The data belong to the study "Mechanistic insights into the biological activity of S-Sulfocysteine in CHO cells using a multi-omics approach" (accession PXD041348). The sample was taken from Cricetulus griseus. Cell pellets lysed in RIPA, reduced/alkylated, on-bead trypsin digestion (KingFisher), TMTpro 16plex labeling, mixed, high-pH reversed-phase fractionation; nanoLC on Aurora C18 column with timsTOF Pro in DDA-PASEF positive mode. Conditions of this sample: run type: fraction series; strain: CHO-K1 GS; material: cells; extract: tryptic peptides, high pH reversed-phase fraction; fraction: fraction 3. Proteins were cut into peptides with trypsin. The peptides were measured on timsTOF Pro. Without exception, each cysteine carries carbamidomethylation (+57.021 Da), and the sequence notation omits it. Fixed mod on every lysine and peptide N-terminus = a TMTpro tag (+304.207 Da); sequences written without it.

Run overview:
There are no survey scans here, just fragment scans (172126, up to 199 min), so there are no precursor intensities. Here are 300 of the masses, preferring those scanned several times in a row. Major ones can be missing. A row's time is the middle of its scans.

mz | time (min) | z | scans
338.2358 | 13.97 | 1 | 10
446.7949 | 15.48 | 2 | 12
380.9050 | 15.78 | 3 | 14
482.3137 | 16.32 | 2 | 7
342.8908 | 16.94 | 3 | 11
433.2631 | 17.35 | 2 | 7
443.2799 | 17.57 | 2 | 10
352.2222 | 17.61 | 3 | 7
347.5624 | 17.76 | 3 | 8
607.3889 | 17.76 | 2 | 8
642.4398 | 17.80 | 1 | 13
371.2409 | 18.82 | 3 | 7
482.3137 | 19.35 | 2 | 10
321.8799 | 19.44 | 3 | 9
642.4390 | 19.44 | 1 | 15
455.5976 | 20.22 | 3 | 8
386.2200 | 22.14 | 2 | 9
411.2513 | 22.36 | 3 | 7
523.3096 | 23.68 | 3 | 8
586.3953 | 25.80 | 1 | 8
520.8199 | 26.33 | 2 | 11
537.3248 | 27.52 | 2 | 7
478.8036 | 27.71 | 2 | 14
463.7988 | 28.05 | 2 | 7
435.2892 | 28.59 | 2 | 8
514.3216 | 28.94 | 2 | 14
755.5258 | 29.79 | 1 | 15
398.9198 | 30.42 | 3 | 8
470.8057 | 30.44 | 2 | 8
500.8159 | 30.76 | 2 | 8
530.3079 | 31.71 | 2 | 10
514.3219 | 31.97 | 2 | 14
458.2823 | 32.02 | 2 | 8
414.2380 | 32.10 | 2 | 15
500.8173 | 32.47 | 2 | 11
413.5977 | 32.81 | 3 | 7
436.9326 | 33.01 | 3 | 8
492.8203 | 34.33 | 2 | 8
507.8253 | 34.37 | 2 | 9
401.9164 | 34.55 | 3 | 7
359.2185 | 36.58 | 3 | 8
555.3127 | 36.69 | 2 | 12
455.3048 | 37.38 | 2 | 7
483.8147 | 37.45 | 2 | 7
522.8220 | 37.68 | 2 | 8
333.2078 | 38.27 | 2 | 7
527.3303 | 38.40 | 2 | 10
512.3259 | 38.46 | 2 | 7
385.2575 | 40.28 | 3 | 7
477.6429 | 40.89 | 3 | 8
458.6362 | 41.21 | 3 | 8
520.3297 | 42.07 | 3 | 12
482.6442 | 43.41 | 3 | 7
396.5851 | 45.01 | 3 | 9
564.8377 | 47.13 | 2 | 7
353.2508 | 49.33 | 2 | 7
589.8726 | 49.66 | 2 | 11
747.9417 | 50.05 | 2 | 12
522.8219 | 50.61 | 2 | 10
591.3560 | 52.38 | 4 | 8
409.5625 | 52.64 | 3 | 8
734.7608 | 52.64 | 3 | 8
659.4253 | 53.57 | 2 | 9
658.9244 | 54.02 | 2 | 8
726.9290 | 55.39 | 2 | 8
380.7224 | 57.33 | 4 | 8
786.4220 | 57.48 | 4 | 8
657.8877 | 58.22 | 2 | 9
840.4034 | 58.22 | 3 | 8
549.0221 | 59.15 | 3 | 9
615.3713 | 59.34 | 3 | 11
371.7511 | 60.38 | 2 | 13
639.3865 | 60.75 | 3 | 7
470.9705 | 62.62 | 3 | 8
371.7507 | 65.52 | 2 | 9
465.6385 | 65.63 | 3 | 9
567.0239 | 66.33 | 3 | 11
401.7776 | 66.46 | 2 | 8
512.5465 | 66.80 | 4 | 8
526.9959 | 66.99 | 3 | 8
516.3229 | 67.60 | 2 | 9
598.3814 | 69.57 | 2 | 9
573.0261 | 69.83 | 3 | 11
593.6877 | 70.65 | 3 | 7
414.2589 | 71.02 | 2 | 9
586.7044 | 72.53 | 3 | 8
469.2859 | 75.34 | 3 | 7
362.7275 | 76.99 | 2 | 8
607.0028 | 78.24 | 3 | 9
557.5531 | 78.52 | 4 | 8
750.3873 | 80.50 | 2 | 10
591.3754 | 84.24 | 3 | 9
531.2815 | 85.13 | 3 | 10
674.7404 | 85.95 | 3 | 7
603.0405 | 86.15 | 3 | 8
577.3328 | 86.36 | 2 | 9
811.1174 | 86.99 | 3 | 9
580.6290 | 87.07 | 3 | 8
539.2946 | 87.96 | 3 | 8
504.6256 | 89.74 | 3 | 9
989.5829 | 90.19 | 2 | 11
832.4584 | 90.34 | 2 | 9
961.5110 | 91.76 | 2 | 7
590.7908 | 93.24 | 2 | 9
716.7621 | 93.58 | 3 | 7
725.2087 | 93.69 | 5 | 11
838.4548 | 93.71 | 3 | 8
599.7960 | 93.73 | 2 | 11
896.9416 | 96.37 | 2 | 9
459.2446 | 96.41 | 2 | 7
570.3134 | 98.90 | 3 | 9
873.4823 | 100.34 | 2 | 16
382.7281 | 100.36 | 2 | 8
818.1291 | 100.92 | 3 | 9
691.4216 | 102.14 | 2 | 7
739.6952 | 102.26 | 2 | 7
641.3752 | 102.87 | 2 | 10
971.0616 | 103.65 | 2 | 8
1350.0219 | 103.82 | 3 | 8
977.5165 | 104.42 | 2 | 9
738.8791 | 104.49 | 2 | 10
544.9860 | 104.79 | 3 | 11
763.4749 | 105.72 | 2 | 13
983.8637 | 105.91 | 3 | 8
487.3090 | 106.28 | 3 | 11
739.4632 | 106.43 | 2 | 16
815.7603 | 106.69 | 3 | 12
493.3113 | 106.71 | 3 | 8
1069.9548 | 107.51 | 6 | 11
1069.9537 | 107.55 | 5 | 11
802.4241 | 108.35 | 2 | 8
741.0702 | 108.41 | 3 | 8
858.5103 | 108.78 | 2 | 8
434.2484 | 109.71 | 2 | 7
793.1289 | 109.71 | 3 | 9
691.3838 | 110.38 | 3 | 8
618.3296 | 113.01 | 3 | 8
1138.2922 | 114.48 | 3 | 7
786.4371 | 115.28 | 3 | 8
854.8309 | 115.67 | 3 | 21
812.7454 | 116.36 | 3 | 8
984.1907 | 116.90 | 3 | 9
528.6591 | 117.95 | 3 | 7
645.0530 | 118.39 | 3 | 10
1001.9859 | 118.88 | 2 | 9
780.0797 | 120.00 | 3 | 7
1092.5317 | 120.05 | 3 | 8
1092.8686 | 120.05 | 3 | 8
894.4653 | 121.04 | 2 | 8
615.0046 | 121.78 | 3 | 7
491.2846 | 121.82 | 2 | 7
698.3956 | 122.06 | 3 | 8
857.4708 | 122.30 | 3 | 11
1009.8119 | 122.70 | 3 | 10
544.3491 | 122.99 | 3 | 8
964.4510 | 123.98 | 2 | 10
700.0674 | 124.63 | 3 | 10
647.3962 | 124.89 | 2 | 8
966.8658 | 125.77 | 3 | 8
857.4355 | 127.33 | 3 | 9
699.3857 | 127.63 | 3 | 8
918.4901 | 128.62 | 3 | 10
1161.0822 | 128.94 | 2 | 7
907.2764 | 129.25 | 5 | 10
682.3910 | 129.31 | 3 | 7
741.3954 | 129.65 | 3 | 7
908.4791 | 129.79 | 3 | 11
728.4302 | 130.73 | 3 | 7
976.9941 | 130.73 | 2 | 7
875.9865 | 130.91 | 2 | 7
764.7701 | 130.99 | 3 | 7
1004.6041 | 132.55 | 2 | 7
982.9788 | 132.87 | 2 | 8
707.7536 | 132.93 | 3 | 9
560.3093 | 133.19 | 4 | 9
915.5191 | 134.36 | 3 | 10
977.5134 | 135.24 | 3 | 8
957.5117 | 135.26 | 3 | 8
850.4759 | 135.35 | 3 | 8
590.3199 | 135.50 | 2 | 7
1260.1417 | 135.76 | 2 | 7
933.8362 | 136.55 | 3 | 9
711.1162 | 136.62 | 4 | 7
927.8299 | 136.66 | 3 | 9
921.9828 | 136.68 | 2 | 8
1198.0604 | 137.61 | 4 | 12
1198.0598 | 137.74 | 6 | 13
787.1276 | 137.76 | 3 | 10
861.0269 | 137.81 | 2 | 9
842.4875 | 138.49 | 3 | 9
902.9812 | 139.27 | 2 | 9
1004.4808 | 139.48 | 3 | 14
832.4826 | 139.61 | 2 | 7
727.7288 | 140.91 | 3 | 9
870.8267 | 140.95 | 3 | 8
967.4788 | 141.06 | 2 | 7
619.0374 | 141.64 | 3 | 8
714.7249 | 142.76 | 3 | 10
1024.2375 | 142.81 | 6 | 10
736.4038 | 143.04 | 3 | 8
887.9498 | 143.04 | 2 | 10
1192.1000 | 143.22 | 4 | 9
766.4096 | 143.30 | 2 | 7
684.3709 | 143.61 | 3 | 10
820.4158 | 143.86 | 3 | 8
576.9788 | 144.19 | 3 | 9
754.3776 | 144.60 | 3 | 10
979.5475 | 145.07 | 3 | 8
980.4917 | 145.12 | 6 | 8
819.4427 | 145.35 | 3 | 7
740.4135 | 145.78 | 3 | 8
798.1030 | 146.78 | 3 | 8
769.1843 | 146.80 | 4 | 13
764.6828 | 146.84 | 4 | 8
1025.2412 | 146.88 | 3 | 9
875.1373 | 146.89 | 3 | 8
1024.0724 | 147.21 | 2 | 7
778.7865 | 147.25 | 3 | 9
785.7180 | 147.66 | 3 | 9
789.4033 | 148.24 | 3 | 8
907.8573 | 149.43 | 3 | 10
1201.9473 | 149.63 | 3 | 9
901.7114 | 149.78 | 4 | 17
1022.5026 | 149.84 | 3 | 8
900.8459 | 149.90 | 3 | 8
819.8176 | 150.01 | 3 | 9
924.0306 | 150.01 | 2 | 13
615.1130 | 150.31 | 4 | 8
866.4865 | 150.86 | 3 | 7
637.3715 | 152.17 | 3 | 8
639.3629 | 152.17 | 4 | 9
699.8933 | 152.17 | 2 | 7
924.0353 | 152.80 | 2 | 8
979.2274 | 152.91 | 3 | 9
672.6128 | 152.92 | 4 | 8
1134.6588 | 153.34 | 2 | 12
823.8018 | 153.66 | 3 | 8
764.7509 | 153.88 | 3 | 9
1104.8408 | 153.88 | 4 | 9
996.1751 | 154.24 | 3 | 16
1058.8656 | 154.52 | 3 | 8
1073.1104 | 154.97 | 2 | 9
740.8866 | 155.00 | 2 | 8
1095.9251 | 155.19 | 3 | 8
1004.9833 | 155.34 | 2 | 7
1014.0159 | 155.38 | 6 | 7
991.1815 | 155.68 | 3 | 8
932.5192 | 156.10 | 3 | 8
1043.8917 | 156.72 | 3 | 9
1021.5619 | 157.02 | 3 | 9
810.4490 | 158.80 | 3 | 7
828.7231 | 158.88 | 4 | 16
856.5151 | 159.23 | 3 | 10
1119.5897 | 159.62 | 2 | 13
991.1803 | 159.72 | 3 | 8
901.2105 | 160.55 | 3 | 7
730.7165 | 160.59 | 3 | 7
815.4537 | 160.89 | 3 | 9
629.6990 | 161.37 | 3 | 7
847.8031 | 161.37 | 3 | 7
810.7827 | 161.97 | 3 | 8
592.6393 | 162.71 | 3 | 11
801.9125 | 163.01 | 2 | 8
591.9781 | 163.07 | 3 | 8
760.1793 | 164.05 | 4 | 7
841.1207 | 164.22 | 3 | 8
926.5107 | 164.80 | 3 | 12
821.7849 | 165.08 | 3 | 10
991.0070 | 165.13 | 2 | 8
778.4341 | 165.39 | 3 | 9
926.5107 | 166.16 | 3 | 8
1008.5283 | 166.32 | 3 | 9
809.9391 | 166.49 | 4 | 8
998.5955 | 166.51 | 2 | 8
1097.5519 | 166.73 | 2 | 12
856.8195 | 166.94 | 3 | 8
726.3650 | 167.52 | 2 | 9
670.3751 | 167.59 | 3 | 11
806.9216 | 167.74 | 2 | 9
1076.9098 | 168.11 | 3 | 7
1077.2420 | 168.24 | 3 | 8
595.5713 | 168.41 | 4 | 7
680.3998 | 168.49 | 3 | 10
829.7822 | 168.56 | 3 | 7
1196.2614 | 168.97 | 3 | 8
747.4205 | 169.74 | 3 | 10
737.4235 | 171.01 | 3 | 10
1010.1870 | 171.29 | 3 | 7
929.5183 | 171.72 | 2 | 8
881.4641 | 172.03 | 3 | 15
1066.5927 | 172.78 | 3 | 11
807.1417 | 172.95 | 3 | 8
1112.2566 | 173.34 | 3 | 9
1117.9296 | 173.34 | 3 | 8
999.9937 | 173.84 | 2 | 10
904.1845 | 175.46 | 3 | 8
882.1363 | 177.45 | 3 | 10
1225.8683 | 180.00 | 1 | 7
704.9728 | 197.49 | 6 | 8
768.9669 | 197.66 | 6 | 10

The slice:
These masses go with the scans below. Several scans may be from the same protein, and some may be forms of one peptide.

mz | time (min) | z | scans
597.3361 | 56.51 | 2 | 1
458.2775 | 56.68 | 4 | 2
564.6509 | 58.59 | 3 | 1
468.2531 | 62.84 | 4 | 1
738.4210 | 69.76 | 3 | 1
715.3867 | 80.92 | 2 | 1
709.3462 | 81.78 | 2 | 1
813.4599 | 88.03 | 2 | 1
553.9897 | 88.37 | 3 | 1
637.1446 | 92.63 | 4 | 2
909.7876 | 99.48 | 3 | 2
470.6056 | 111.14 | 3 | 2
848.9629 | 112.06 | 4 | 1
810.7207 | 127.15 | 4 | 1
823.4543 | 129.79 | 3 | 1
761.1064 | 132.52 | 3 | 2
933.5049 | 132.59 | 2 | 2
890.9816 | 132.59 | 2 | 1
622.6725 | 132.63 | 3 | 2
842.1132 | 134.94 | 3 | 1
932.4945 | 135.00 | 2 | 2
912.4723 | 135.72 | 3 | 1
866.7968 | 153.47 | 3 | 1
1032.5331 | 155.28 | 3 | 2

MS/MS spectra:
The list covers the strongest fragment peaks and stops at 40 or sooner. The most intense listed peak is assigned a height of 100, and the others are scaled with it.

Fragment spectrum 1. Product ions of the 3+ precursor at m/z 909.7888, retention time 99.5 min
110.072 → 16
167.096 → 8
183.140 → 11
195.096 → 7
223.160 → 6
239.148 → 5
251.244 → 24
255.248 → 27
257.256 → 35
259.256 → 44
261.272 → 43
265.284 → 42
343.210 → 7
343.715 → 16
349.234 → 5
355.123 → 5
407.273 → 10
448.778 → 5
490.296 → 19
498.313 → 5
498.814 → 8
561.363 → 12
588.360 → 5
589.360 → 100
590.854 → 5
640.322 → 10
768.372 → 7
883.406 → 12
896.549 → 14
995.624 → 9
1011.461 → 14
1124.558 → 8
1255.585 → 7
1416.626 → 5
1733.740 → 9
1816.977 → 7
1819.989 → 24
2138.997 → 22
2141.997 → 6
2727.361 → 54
Matched peaks: 640.32 [y6], 768.37 [y7 +Q], 883.41 [y8 +D], 1011.46 [y9 +Q], 1124.56 [y10 +I], 1255.59 [y11 +M], 2139.00 [y19], 490.30 [b2 +GQ], 589.36 [b3 +V], 896.55 [b6 +PPL], 995.62 [b7 +V], 561.36 [a3], 2727.36 [p], 110.07 [imm H]
Possible peptides: {"GQVPPLVTTDCMIQDQGHSSPR": 0.90}

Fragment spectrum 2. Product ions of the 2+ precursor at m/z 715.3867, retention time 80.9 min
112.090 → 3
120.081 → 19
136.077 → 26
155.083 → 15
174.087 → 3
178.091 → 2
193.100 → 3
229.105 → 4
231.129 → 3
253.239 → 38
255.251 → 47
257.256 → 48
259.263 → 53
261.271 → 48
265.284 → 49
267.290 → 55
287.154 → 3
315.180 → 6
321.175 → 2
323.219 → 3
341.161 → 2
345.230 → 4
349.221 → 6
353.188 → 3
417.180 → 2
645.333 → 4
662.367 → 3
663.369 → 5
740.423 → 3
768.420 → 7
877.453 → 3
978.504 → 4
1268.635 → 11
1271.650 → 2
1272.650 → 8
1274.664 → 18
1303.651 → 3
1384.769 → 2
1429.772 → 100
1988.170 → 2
Matched peaks: 345.23 [y3 +IGR], 662.37 [y6 +PGY], 877.45 [y8 +SQ], 978.50 [y9 +T], 768.42 [b4], 645.33 [y6-NH3], 1429.77 [p], 120.08 [imm F], 136.08 [imm Y]
Possible peptides: {"FTSQPGYIGR": 0.90}

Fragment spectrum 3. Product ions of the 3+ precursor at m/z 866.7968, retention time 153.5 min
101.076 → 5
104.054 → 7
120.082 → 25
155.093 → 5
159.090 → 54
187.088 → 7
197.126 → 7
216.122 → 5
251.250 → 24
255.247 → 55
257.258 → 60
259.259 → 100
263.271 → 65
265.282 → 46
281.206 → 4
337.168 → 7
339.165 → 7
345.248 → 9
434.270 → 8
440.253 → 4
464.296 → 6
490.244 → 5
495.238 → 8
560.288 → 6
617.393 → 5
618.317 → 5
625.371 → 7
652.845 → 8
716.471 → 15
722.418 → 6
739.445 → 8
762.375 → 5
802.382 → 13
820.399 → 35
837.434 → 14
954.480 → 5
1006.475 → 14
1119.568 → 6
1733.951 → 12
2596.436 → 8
Matched peaks: 820.40 [b5], 1006.48 [b6 +W], 1119.57 [b7 +L], 802.38 [b5-H2O], 159.09 [imm W]
Possible peptides: {"EPSDSWLIASLDLQNSSK": 0.60}

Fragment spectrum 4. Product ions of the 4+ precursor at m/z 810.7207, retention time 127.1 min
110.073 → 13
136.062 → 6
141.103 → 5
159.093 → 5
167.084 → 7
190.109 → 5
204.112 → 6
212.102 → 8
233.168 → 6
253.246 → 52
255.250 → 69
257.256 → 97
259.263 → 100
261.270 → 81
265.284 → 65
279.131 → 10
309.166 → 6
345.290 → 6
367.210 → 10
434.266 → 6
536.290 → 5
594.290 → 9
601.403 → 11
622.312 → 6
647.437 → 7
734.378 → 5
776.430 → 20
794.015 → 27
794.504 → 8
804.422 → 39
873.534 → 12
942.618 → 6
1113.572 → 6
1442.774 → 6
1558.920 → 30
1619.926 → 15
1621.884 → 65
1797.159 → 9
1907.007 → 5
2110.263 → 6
Matched peaks: 647.44 [y3 +PVK], 873.53 [y5 +PE], 794.02 [y9(2+)], 1797.16 [y11 +PI], 594.29 [b2 +EC], 804.42 [b4 +PI], 776.43 [a4]
Possible peptides: {"ECPIPNVQNSPIPAKLPEPVK": 0.90}

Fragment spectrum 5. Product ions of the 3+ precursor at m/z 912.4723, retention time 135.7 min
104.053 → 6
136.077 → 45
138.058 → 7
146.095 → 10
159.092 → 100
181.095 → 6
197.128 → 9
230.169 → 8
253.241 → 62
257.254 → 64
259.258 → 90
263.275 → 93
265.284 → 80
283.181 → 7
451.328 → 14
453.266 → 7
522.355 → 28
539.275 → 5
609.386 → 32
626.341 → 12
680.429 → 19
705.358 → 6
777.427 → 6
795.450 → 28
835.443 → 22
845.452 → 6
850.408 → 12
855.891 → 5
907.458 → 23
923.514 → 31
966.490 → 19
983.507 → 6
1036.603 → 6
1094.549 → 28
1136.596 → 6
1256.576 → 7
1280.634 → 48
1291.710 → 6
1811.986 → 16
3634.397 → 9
Matched peaks: 451.33 [y1 +K], 522.36 [y2 +A], 609.39 [y3 +S], 680.43 [y4 +A], 795.45 [y5 +D], 923.51 [y6 +Q], 1036.60 [y7 +L], 835.44 [b5], 966.49 [b6 +M], 1094.55 [b7 +Q], 1280.63 [b8 +W], 104.05 [imm M], 136.08 [imm Y], 159.09 [imm W]
Possible peptides: {"VQDSTMQWYQQLQDASAK": 0.99}

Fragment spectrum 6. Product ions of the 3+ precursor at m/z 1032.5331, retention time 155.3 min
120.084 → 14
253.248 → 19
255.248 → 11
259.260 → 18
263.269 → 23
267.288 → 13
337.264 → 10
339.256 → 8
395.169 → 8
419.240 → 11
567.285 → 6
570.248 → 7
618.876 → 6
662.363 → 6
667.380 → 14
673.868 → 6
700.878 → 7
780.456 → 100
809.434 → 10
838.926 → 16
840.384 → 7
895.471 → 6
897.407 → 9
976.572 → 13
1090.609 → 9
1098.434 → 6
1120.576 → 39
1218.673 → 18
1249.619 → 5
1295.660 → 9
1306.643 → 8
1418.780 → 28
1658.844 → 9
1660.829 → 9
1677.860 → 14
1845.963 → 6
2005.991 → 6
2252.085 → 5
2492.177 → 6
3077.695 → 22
Matched peaks: 419.24 [y3 +PFR], 662.36 [y6 +ATA], 809.43 [y7 +F], 1120.58 [y10 +PDV], 1249.62 [y11 +E], 1306.64 [y12 +G], 2005.99 [y19], 667.38 [b3 +SQF], 780.46 [b4 +L], 976.57 [b6 +PV], 1090.61 [b7 +N], 1218.67 [b8 +Q], 1660.83 [y16-H2O], 1658.84 [b13-H2O], 567.29 [internal PVNQQ]
Possible peptides: {"SQFLPVNQQASDGLGEPDVFATAPFR": 0.90}

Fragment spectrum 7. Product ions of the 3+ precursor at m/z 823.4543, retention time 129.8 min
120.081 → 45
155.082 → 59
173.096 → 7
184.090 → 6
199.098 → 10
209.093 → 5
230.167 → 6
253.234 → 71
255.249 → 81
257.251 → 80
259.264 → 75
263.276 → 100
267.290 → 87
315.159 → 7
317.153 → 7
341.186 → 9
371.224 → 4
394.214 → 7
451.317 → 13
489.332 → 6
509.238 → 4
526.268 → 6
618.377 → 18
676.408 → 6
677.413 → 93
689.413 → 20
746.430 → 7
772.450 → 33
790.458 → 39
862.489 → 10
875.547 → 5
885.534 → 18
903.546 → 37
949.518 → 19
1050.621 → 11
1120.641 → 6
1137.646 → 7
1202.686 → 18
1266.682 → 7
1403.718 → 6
Matched peaks: 451.32 [y1 +K], 677.41 [y3 +PE], 862.49 [y5 +AN], 949.52 [y6 +S], 1202.69 [y9 +PGV], 489.33 [b2 +LA], 618.38 [b3 +E], 689.41 [b4 +A], 790.46 [b5 +T], 903.55 [b6 +L], 1050.62 [b7 +F], 1137.65 [b8 +S], 1266.68 [b9 +E], 772.45 [b5-H2O], 885.53 [b6-H2O], 875.55 [a6], 120.08 [imm F]
Possible peptides: {"LAEATLFSEPGVSANPEK": 0.99}

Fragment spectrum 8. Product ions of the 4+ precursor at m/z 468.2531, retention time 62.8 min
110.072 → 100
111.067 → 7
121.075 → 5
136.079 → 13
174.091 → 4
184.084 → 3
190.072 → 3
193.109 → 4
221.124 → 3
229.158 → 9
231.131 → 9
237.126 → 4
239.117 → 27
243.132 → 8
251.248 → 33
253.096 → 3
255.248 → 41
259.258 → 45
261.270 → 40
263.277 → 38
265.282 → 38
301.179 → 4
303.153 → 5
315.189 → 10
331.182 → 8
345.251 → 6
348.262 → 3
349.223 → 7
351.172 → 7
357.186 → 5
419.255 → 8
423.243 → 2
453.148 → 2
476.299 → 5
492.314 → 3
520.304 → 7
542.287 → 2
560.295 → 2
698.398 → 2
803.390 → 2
Matched peaks: 423.24 [y3 +TFR], 560.30 [y4 +H], 803.39 [y6 +QD], 419.26 [b1 +N], 520.30 [b2 +T], 542.29 [y4-H2O], 492.31 [a2], 110.07 [imm H]
Possible peptides: {"NTHSILPQDHTFR": 0.90}

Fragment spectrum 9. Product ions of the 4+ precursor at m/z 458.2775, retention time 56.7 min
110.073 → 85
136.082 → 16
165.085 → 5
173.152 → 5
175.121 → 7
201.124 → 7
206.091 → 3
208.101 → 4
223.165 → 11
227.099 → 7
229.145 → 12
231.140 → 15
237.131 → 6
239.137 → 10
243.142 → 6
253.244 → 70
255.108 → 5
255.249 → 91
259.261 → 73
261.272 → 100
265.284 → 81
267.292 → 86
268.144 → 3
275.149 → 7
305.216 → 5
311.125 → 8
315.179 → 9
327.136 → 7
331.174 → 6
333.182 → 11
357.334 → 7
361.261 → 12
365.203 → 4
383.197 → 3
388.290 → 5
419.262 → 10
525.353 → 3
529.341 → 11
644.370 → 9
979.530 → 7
Matched peaks: 175.12 [y1 +R], 529.34 [y4 +ILQ], 644.37 [y5 +D], 979.53 [y8 +PTH], 419.26 [b1 +N], 110.07 [imm H], 305.22 [intact tag]
Possible peptides: {"NKPTHDILQR": 0.98}

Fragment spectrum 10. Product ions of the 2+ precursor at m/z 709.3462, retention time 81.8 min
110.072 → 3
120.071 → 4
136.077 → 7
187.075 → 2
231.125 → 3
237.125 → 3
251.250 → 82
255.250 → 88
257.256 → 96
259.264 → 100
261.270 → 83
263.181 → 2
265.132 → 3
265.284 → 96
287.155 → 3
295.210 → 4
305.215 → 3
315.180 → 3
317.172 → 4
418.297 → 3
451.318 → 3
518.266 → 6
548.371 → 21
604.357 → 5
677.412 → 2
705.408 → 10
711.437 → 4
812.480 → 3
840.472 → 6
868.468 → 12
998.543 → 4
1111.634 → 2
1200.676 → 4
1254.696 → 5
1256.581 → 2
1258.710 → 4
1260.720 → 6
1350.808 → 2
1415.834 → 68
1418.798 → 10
Matched peaks: 518.27 [y5], 136.08 [imm Y], 305.22 [intact tag]
Possible peptides: {"YMWDAQSGR": 0.50}

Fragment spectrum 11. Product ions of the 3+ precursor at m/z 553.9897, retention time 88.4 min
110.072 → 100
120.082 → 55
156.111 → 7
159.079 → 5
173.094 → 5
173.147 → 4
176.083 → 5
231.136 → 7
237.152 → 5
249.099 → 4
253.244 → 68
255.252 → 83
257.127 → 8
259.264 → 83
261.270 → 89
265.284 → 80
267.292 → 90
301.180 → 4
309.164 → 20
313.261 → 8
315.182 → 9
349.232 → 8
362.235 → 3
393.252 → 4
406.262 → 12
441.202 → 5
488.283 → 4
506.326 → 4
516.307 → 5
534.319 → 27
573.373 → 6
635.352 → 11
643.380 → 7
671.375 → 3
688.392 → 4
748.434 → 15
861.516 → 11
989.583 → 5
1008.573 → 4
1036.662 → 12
Matched peaks: 488.28 [y4], 635.35 [y5 +F], 748.43 [y6 +I], 861.52 [y7 +I], 989.58 [y8 +Q], 406.26 [b1 +T], 534.32 [b2 +Q], 671.38 [b3 +H], 516.31 [b2-H2O], 1008.57 [b6-NH3], 506.33 [a2], 643.38 [a3], 110.07 [imm H], 120.08 [imm F]
Possible peptides: {"TQHQIIFEAIR": 0.99}

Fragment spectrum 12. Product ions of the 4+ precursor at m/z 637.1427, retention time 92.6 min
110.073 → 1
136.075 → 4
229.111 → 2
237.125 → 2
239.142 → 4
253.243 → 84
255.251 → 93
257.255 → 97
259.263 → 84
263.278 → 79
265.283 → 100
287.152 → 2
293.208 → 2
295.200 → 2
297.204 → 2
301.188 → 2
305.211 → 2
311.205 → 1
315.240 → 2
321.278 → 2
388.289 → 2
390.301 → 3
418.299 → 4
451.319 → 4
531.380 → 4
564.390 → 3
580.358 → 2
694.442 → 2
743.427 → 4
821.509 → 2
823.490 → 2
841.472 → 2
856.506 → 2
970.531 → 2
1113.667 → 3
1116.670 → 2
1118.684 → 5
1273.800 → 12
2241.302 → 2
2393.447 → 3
Matched peaks: none
Possible peptides: no peptide assigned

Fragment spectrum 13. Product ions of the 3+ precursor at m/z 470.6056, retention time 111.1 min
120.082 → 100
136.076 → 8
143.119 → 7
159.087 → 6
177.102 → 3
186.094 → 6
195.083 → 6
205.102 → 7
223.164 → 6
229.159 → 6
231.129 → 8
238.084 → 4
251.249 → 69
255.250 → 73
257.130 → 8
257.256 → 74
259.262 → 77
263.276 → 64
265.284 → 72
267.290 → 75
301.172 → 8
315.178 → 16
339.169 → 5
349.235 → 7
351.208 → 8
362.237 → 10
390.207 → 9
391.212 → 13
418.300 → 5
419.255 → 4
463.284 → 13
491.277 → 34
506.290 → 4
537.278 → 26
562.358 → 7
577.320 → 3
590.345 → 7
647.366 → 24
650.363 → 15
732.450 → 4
Matched peaks: 390.21 [y3 +TNR], 537.28 [y4 +F], 650.36 [y5 +L], 362.24 [b1 +G], 491.28 [b2 +E], 590.35 [b3 +V], 647.37 [b4 +G], 463.28 [a2], 562.36 [a3], 120.08 [imm F]
Possible peptides: {"GEVGLLFTNR": 0.99}

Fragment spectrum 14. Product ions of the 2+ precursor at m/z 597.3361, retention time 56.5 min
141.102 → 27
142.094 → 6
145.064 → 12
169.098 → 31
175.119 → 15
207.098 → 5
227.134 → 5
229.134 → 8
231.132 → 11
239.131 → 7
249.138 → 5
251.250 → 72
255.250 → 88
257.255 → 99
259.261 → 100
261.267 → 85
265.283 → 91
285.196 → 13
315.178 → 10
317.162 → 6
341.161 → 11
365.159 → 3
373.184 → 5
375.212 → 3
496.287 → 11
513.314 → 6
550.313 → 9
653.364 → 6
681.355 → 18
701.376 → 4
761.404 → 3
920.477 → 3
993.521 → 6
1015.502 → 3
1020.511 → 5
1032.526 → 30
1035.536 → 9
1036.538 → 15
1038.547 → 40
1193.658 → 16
Matched peaks: 175.12 [y1 +R], 513.31 [y5], 701.38 [y7 +GM], 550.31 [b3 +STG], 681.36 [b4 +M], 920.48 [b7 +PAA], 496.29 [y5-NH3], 653.36 [a4], 1193.66 [p]
Possible peptides: {"STGMPAAVR": 0.90}

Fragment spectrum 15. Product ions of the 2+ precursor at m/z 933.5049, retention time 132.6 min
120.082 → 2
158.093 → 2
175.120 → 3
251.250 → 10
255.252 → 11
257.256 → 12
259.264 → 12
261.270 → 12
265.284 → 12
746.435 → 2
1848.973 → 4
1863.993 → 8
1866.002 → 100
Matched peaks: 175.12 [y1 +R], 746.44 [b4], 158.09 [y1-NH3], 1866.00 [p], 120.08 [imm F]
Possible peptides: {"VNLDSQQFLNDLR": 0.60}

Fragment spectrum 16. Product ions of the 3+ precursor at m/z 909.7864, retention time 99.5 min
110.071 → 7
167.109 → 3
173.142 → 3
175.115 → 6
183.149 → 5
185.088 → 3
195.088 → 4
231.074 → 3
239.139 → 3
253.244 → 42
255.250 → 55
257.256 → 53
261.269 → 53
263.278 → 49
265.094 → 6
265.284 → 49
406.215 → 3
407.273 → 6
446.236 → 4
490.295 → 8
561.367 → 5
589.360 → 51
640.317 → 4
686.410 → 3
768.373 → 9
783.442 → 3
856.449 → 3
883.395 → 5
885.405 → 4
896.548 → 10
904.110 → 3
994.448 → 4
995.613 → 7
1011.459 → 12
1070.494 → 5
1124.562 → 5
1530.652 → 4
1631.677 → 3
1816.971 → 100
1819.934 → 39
The same precursor as scan 1 and at about the same time. The peaks in common include that scan's b3, b6, b7, y6, y7, y8, y9 and y10.
Matched peaks: 446.24 [y4], 640.32 [y6 +GH], 768.37 [y7 +Q], 883.40 [y8 +D], 1011.46 [y9 +Q], 1124.56 [y10 +I], 1530.65 [y13 +DCM], 1631.68 [y14 +T], 490.30 [b2 +GQ], 589.36 [b3 +V], 686.41 [b4 +P], 896.55 [b6 +PL], 995.61 [b7 +V], 994.45 [y9-NH3], 561.37 [a3], 904.11 [p-NH3(3+)], 110.07 [imm H]
Possible peptides: {"GQVPPLVTTDCMIQDQGHSSPR": 0.99}

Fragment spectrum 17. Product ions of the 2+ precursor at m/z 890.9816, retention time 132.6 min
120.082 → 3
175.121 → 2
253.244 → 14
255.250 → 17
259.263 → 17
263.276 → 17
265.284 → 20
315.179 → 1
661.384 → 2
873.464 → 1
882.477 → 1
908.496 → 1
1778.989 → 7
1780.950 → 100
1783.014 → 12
Matched peaks: 175.12 [y1 +R], 908.50 [y8], 661.38 [b4], 873.46 [b6 +PD], 882.48 [p-NH3(2+)], 1780.95 [p], 120.08 [imm F]
Possible peptides: {"GLGEPDVFATAPFR": 0.60}

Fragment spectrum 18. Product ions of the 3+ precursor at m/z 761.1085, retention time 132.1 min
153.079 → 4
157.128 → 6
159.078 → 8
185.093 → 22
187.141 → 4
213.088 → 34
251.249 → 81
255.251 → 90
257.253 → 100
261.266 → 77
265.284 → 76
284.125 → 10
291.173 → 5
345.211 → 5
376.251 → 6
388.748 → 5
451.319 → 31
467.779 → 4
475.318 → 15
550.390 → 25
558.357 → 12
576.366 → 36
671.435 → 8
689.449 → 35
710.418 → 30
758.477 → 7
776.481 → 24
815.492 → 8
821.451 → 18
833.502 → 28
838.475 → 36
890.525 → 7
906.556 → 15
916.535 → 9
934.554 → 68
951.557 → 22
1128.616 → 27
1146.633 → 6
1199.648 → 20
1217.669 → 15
Matched peaks: 451.32 [y1 +K], 550.39 [y2 +V], 710.42 [y3 +C], 838.48 [y4 +Q], 951.56 [y5 +I], 376.25 [b1 +A], 475.32 [b2 +V], 576.37 [b3 +T], 689.45 [b4 +I], 776.48 [b5 +S], 833.50 [b6 +G], 934.55 [b7 +T], 1146.63 [b9 +PD], 1217.67 [b10 +A], 821.45 [y4-NH3], 558.36 [b3-H2O], 671.44 [b4-H2O], 758.48 [b5-H2O], 815.49 [b6-H2O], 916.54 [b7-H2O], 1128.62 [b9-H2O], 1199.65 [b10-H2O], 906.56 [a7], 185.09 [internal PD-CO], 213.09 [internal PD], 284.13 [internal PDA]
Possible peptides: {"AVTISGTPDAIIQCVK": 0.99}

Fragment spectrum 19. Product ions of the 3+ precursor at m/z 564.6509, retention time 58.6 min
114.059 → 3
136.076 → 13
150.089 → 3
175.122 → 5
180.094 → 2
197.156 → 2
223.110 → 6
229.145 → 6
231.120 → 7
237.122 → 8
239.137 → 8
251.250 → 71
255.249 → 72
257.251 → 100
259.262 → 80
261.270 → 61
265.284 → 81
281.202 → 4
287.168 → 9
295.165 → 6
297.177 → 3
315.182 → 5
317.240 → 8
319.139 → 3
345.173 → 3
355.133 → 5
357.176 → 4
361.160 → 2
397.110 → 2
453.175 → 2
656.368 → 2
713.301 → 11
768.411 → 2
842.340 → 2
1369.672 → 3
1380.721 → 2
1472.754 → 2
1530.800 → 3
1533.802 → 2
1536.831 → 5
Matched peaks: 175.12 [y1 +R], 713.30 [y5], 842.34 [y6 +E], 136.08 [imm Y]
Possible peptides: {"LKESYCQR": 0.90}

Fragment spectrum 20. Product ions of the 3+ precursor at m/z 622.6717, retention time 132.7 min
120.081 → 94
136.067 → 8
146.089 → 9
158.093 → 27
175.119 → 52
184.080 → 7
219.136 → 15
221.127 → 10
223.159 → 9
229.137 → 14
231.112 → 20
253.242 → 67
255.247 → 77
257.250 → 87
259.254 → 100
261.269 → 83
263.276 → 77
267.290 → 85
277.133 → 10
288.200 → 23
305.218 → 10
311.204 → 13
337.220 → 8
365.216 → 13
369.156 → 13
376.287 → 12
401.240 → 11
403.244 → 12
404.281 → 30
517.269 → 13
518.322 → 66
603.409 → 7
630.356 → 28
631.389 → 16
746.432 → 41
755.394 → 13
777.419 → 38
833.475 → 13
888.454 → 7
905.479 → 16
Matched peaks: 175.12 [y1 +R], 288.20 [y2 +L], 517.27 [y4 +ND], 630.36 [y5 +L], 777.42 [y6 +F], 905.48 [y7 +Q], 404.28 [b1 +V], 518.32 [b2 +N], 746.43 [b4 +LD], 833.48 [b5 +S], 158.09 [y1-NH3], 888.45 [y7-NH3], 376.29 [a1], 603.41 [a3], 120.08 [imm F]
Possible peptides: {"VNLDSQQFLNDLR": 0.99}

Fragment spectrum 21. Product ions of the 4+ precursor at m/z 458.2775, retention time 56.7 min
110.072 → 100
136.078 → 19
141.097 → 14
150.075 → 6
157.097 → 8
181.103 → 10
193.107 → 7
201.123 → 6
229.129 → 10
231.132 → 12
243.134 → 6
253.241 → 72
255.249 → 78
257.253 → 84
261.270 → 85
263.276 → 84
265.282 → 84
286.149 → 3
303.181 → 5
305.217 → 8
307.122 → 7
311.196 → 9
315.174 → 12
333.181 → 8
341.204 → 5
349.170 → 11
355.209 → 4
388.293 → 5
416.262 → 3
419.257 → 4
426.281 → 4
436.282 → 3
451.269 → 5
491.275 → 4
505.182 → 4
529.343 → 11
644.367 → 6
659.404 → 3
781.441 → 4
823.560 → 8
Same precursor as scan 9 and at about the same time. Shared peaks include that scan's b1, y4 and y5.
Matched peaks: 303.18 [y2 +QR], 416.26 [y3 +L], 529.34 [y4 +I], 644.37 [y5 +D], 781.44 [y6 +H], 419.26 [b1 +N], 426.28 [b2(2+) +K], 286.15 [y2-NH3], 823.56 [a2], 110.07 [imm H]
Possible peptides: {"NKPTHDILQR": 0.99}

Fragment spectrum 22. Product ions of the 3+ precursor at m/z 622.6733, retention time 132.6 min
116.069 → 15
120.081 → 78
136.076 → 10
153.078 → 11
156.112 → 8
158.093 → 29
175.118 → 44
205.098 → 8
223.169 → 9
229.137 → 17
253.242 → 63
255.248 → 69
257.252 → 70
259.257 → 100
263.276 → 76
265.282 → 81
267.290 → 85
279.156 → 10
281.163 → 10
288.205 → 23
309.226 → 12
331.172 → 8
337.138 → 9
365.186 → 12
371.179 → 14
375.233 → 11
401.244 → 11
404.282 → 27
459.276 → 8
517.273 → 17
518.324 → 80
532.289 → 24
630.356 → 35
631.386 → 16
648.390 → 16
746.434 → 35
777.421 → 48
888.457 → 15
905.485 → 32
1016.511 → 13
Same precursor as scan 20 and at about the same time. The peaks in common include that scan's b2, b4, y1, y2, y4, y5, y6 and y7.
Matched peaks: 175.12 [y1 +R], 288.21 [y2 +L], 517.27 [y4 +ND], 630.36 [y5 +L], 777.42 [y6 +F], 905.49 [y7 +Q], 404.28 [b1 +V], 518.32 [b2 +N], 746.43 [b4 +LD], 158.09 [y1-NH3], 888.46 [y7-NH3], 1016.51 [y8-NH3], 120.08 [imm F]
Possible peptides: {"VNLDSQQFLNDLR": 0.99}

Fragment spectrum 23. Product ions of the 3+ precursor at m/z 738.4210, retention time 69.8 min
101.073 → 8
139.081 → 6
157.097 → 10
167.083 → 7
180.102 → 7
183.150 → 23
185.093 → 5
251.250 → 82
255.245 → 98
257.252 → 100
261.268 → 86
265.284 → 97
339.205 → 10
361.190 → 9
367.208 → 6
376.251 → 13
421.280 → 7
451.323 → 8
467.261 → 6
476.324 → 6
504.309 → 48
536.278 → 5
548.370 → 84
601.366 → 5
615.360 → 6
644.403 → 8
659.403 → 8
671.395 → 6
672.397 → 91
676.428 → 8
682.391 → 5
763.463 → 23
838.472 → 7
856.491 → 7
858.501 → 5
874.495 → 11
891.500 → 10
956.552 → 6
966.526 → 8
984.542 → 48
Matched peaks: 451.32 [y1 +K], 548.37 [y2 +P], 676.43 [y3 +Q], 763.46 [y4 +S], 615.36 [y8(2+)], 376.25 [b1 +A], 504.31 [b2 +Q], 601.37 [b3 +P], 672.40 [b4 +A], 856.49 [b6 +PS], 984.54 [b7 +Q], 659.40 [y3-NH3], 874.50 [y5-NH3], 838.47 [b6-H2O], 966.53 [b7-H2O], 476.32 [a2], 644.40 [a4], 956.55 [a7], 339.21 [internal QPL], 467.26 [internal QPLQ]
Possible peptides: {"AQPAPSQPLQQSQPK": 0.99}

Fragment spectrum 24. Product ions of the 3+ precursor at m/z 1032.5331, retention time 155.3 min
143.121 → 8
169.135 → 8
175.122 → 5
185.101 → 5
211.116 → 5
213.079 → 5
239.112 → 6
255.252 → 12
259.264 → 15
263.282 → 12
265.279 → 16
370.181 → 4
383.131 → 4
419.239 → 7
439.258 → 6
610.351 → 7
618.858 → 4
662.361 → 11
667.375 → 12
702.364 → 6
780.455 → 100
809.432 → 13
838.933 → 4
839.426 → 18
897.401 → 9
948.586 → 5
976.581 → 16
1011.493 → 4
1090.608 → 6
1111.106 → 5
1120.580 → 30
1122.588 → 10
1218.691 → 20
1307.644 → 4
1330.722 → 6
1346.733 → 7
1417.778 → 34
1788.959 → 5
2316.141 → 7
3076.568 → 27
The same precursor as scan 6 and at about the same time. Shared peaks include that scan's b4, b6, b7, b8, y3, y6, y7 and y10.
Matched peaks: 175.12 [y1 +R], 419.24 [y3 +PF], 662.36 [y6 +ATA], 809.43 [y7 +F], 1120.58 [y10 +PDV], 2316.14 [y22], 667.38 [b3 +SQF], 780.46 [b4 +L], 976.58 [b6 +PV], 1090.61 [b7 +N], 1218.69 [b8 +Q], 1346.73 [b9 +Q], 1417.78 [b10 +A], 948.59 [a6]
Possible peptides: {"SQFLPVNQQASDGLGEPDVFATAPFR": 0.90}

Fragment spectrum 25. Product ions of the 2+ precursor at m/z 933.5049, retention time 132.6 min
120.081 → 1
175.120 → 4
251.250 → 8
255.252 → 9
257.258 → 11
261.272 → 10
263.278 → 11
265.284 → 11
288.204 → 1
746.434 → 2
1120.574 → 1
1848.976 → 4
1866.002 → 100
Same neutral mass as scan 20, at another charge and at about the same time. Shared peaks include that scan's b4, y1 and y2.
Matched peaks: 175.12 [y1 +R], 288.20 [y2 +L], 1120.57 [y9], 746.43 [b4], 1866.00 [p], 120.08 [imm F]
Possible peptides: {"VNLDSQQFLNDLR": 0.90}

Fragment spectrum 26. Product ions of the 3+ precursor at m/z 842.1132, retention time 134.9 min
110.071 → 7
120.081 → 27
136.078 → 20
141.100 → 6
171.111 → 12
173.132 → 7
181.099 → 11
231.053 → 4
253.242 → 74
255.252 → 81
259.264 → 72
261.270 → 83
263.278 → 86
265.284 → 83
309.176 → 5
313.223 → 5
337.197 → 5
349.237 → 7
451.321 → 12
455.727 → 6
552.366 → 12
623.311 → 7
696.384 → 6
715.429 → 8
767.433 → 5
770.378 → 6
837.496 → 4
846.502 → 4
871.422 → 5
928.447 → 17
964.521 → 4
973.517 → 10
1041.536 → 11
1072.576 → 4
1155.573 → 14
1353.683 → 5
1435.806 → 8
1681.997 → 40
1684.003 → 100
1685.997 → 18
Matched peaks: 451.32 [y1 +K], 552.37 [y2 +T], 715.43 [y3 +Y], 973.52 [y5 +EE], 1072.58 [y6 +V], 623.31 [b3 +ASC], 770.38 [b4 +F], 871.42 [b5 +T], 928.45 [b6 +G], 1041.54 [b7 +L], 1155.57 [b8 +N], 1353.68 [b10 +PT], 120.08 [imm F], 136.08 [imm Y]
Possible peptides: {"ASCFTGLNPTVVEEYTK": 0.99}

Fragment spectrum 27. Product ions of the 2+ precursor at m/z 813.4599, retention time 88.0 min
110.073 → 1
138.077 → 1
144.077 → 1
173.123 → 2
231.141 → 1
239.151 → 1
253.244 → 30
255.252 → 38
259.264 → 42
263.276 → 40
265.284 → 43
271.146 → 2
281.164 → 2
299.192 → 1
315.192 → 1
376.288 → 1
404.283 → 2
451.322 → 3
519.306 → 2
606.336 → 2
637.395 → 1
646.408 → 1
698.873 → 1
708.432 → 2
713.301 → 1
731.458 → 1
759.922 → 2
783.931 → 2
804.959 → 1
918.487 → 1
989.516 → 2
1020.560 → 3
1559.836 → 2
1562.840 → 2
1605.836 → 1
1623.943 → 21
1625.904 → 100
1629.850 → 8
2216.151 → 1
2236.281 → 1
Matched peaks: 451.32 [y1 +K], 637.40 [y2 +W], 708.43 [y3 +A], 1020.56 [y7], 404.28 [b1 +V], 519.31 [b2 +D], 606.34 [b3 +S], 918.49 [b7], 989.52 [b8 +A], 376.29 [a1], 804.96 [p-NH3(2+)], 1625.90 [p]
Possible peptides: {"VDSPGSAAWK": 0.90}

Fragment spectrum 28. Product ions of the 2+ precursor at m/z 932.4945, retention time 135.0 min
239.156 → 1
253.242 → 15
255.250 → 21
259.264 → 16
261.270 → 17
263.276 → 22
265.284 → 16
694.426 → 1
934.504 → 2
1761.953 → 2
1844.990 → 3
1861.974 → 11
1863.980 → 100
Matched peaks: none
Possible peptides: no confident match

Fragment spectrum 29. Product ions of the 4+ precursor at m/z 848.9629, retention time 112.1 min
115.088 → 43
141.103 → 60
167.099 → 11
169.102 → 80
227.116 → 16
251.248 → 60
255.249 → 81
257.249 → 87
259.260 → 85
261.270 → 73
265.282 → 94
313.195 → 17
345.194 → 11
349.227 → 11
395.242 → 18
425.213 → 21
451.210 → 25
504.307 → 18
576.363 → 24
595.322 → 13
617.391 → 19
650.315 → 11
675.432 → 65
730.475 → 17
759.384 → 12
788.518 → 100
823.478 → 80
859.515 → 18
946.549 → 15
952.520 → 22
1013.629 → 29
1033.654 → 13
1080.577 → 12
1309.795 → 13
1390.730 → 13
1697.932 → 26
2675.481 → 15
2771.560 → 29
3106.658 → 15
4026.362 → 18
Matched peaks: 823.48 [y8], 952.52 [y9 +E], 1080.58 [y10 +Q], 1390.73 [y14], 576.36 [b3 +TAV], 675.43 [b4 +V], 788.52 [b5 +L], 1013.63 [b7 +PQ], 425.21 [internal QPQA]
Possible peptides: {"TAVVLPQPQAQPATAPQPAAAQEPAIQAPAR": 0.90}

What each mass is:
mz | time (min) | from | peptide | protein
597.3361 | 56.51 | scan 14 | STGMPAAVR | Sec24d
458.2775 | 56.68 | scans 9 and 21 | NKPTHDILQR | Phkb
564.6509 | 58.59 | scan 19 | LKESYCQR | Sumo1
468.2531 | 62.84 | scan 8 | NTHSILPQDHTFR | Mamdc2
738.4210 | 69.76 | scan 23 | AQPAPSQPLQQSQPK | Aak1
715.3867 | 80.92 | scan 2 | FTSQPGYIGR | Mamdc2
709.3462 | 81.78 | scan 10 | YMWDAQSGR (only a guess) | Mrto4, if the peptide is right
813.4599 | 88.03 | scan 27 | VDSPGSAAWK | Mamdc2
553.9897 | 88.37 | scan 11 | TQHQIIFEAIR | Mamdc2
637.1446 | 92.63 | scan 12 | unassigned | -
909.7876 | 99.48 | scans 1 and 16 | GQVPPLVTTDCMIQDQGHSSPR | Sec24d
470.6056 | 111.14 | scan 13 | GEVGLLFTNR | Mrto4
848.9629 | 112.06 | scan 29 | TAVVLPQPQAQPATAPQPAAAQEPAIQAPAR | a variant or close relative of Aak1
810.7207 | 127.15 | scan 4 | ECPIPNVQNSPIPAKLPEPVK | Aak1
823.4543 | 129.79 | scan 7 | LAEATLFSEPGVSANPEK | Aak1
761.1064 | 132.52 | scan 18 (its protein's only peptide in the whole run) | AVTISGTPDAIIQCVK | Pcbp3 (rests on one peptide)
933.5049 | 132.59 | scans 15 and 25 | VNLDSQQFLNDLR | Sec24d
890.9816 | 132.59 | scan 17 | GLGEPDVFATAPFR (uncertain) | Aak1, if the peptide is right
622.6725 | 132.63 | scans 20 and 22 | VNLDSQQFLNDLR | Sec24d
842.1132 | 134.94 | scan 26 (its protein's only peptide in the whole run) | ASCFTGLNPTVVEEYTK | Smc5 (rests on one peptide)
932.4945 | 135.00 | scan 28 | unassigned | -
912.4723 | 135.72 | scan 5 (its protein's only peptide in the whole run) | VQDSTMQWYQQLQDASAK | Gle1 (rests on one peptide)
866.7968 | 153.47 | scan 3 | EPSDSWLIASLDLQNSSK (uncertain) | Mamdc2, if the peptide is right
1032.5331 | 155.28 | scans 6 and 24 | SQFLPVNQQASDGLGEPDVFATAPFR | Aak1

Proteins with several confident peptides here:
- Scans 1, 14, 16, 20, 22 and 25: 3 peptides of Protein transport protein Sec24D isoform X2 (Sec24d, A0A9J7FAJ7). These scans cover residues 275-296, 652-664 and 885-893 of its 1018 residues. Scan 15 may belong here too.
- Scans 2, 8, 11 and 27: 4 peptides of MAM domain-containing protein 2 (Mamdc2, A0A9J7JCN3). These scans cover residues 199-211, 278-287, 389-398 and 634-644 of its 686 residues. Scan 3 may belong here too.
- Scans 4, 6, 7, 23, 24 and 29: 5 peptides of AP2-associated protein kinase 1 (Aak1, A0A9J7GFS3) or of its close relatives. Scan 17 may belong here too.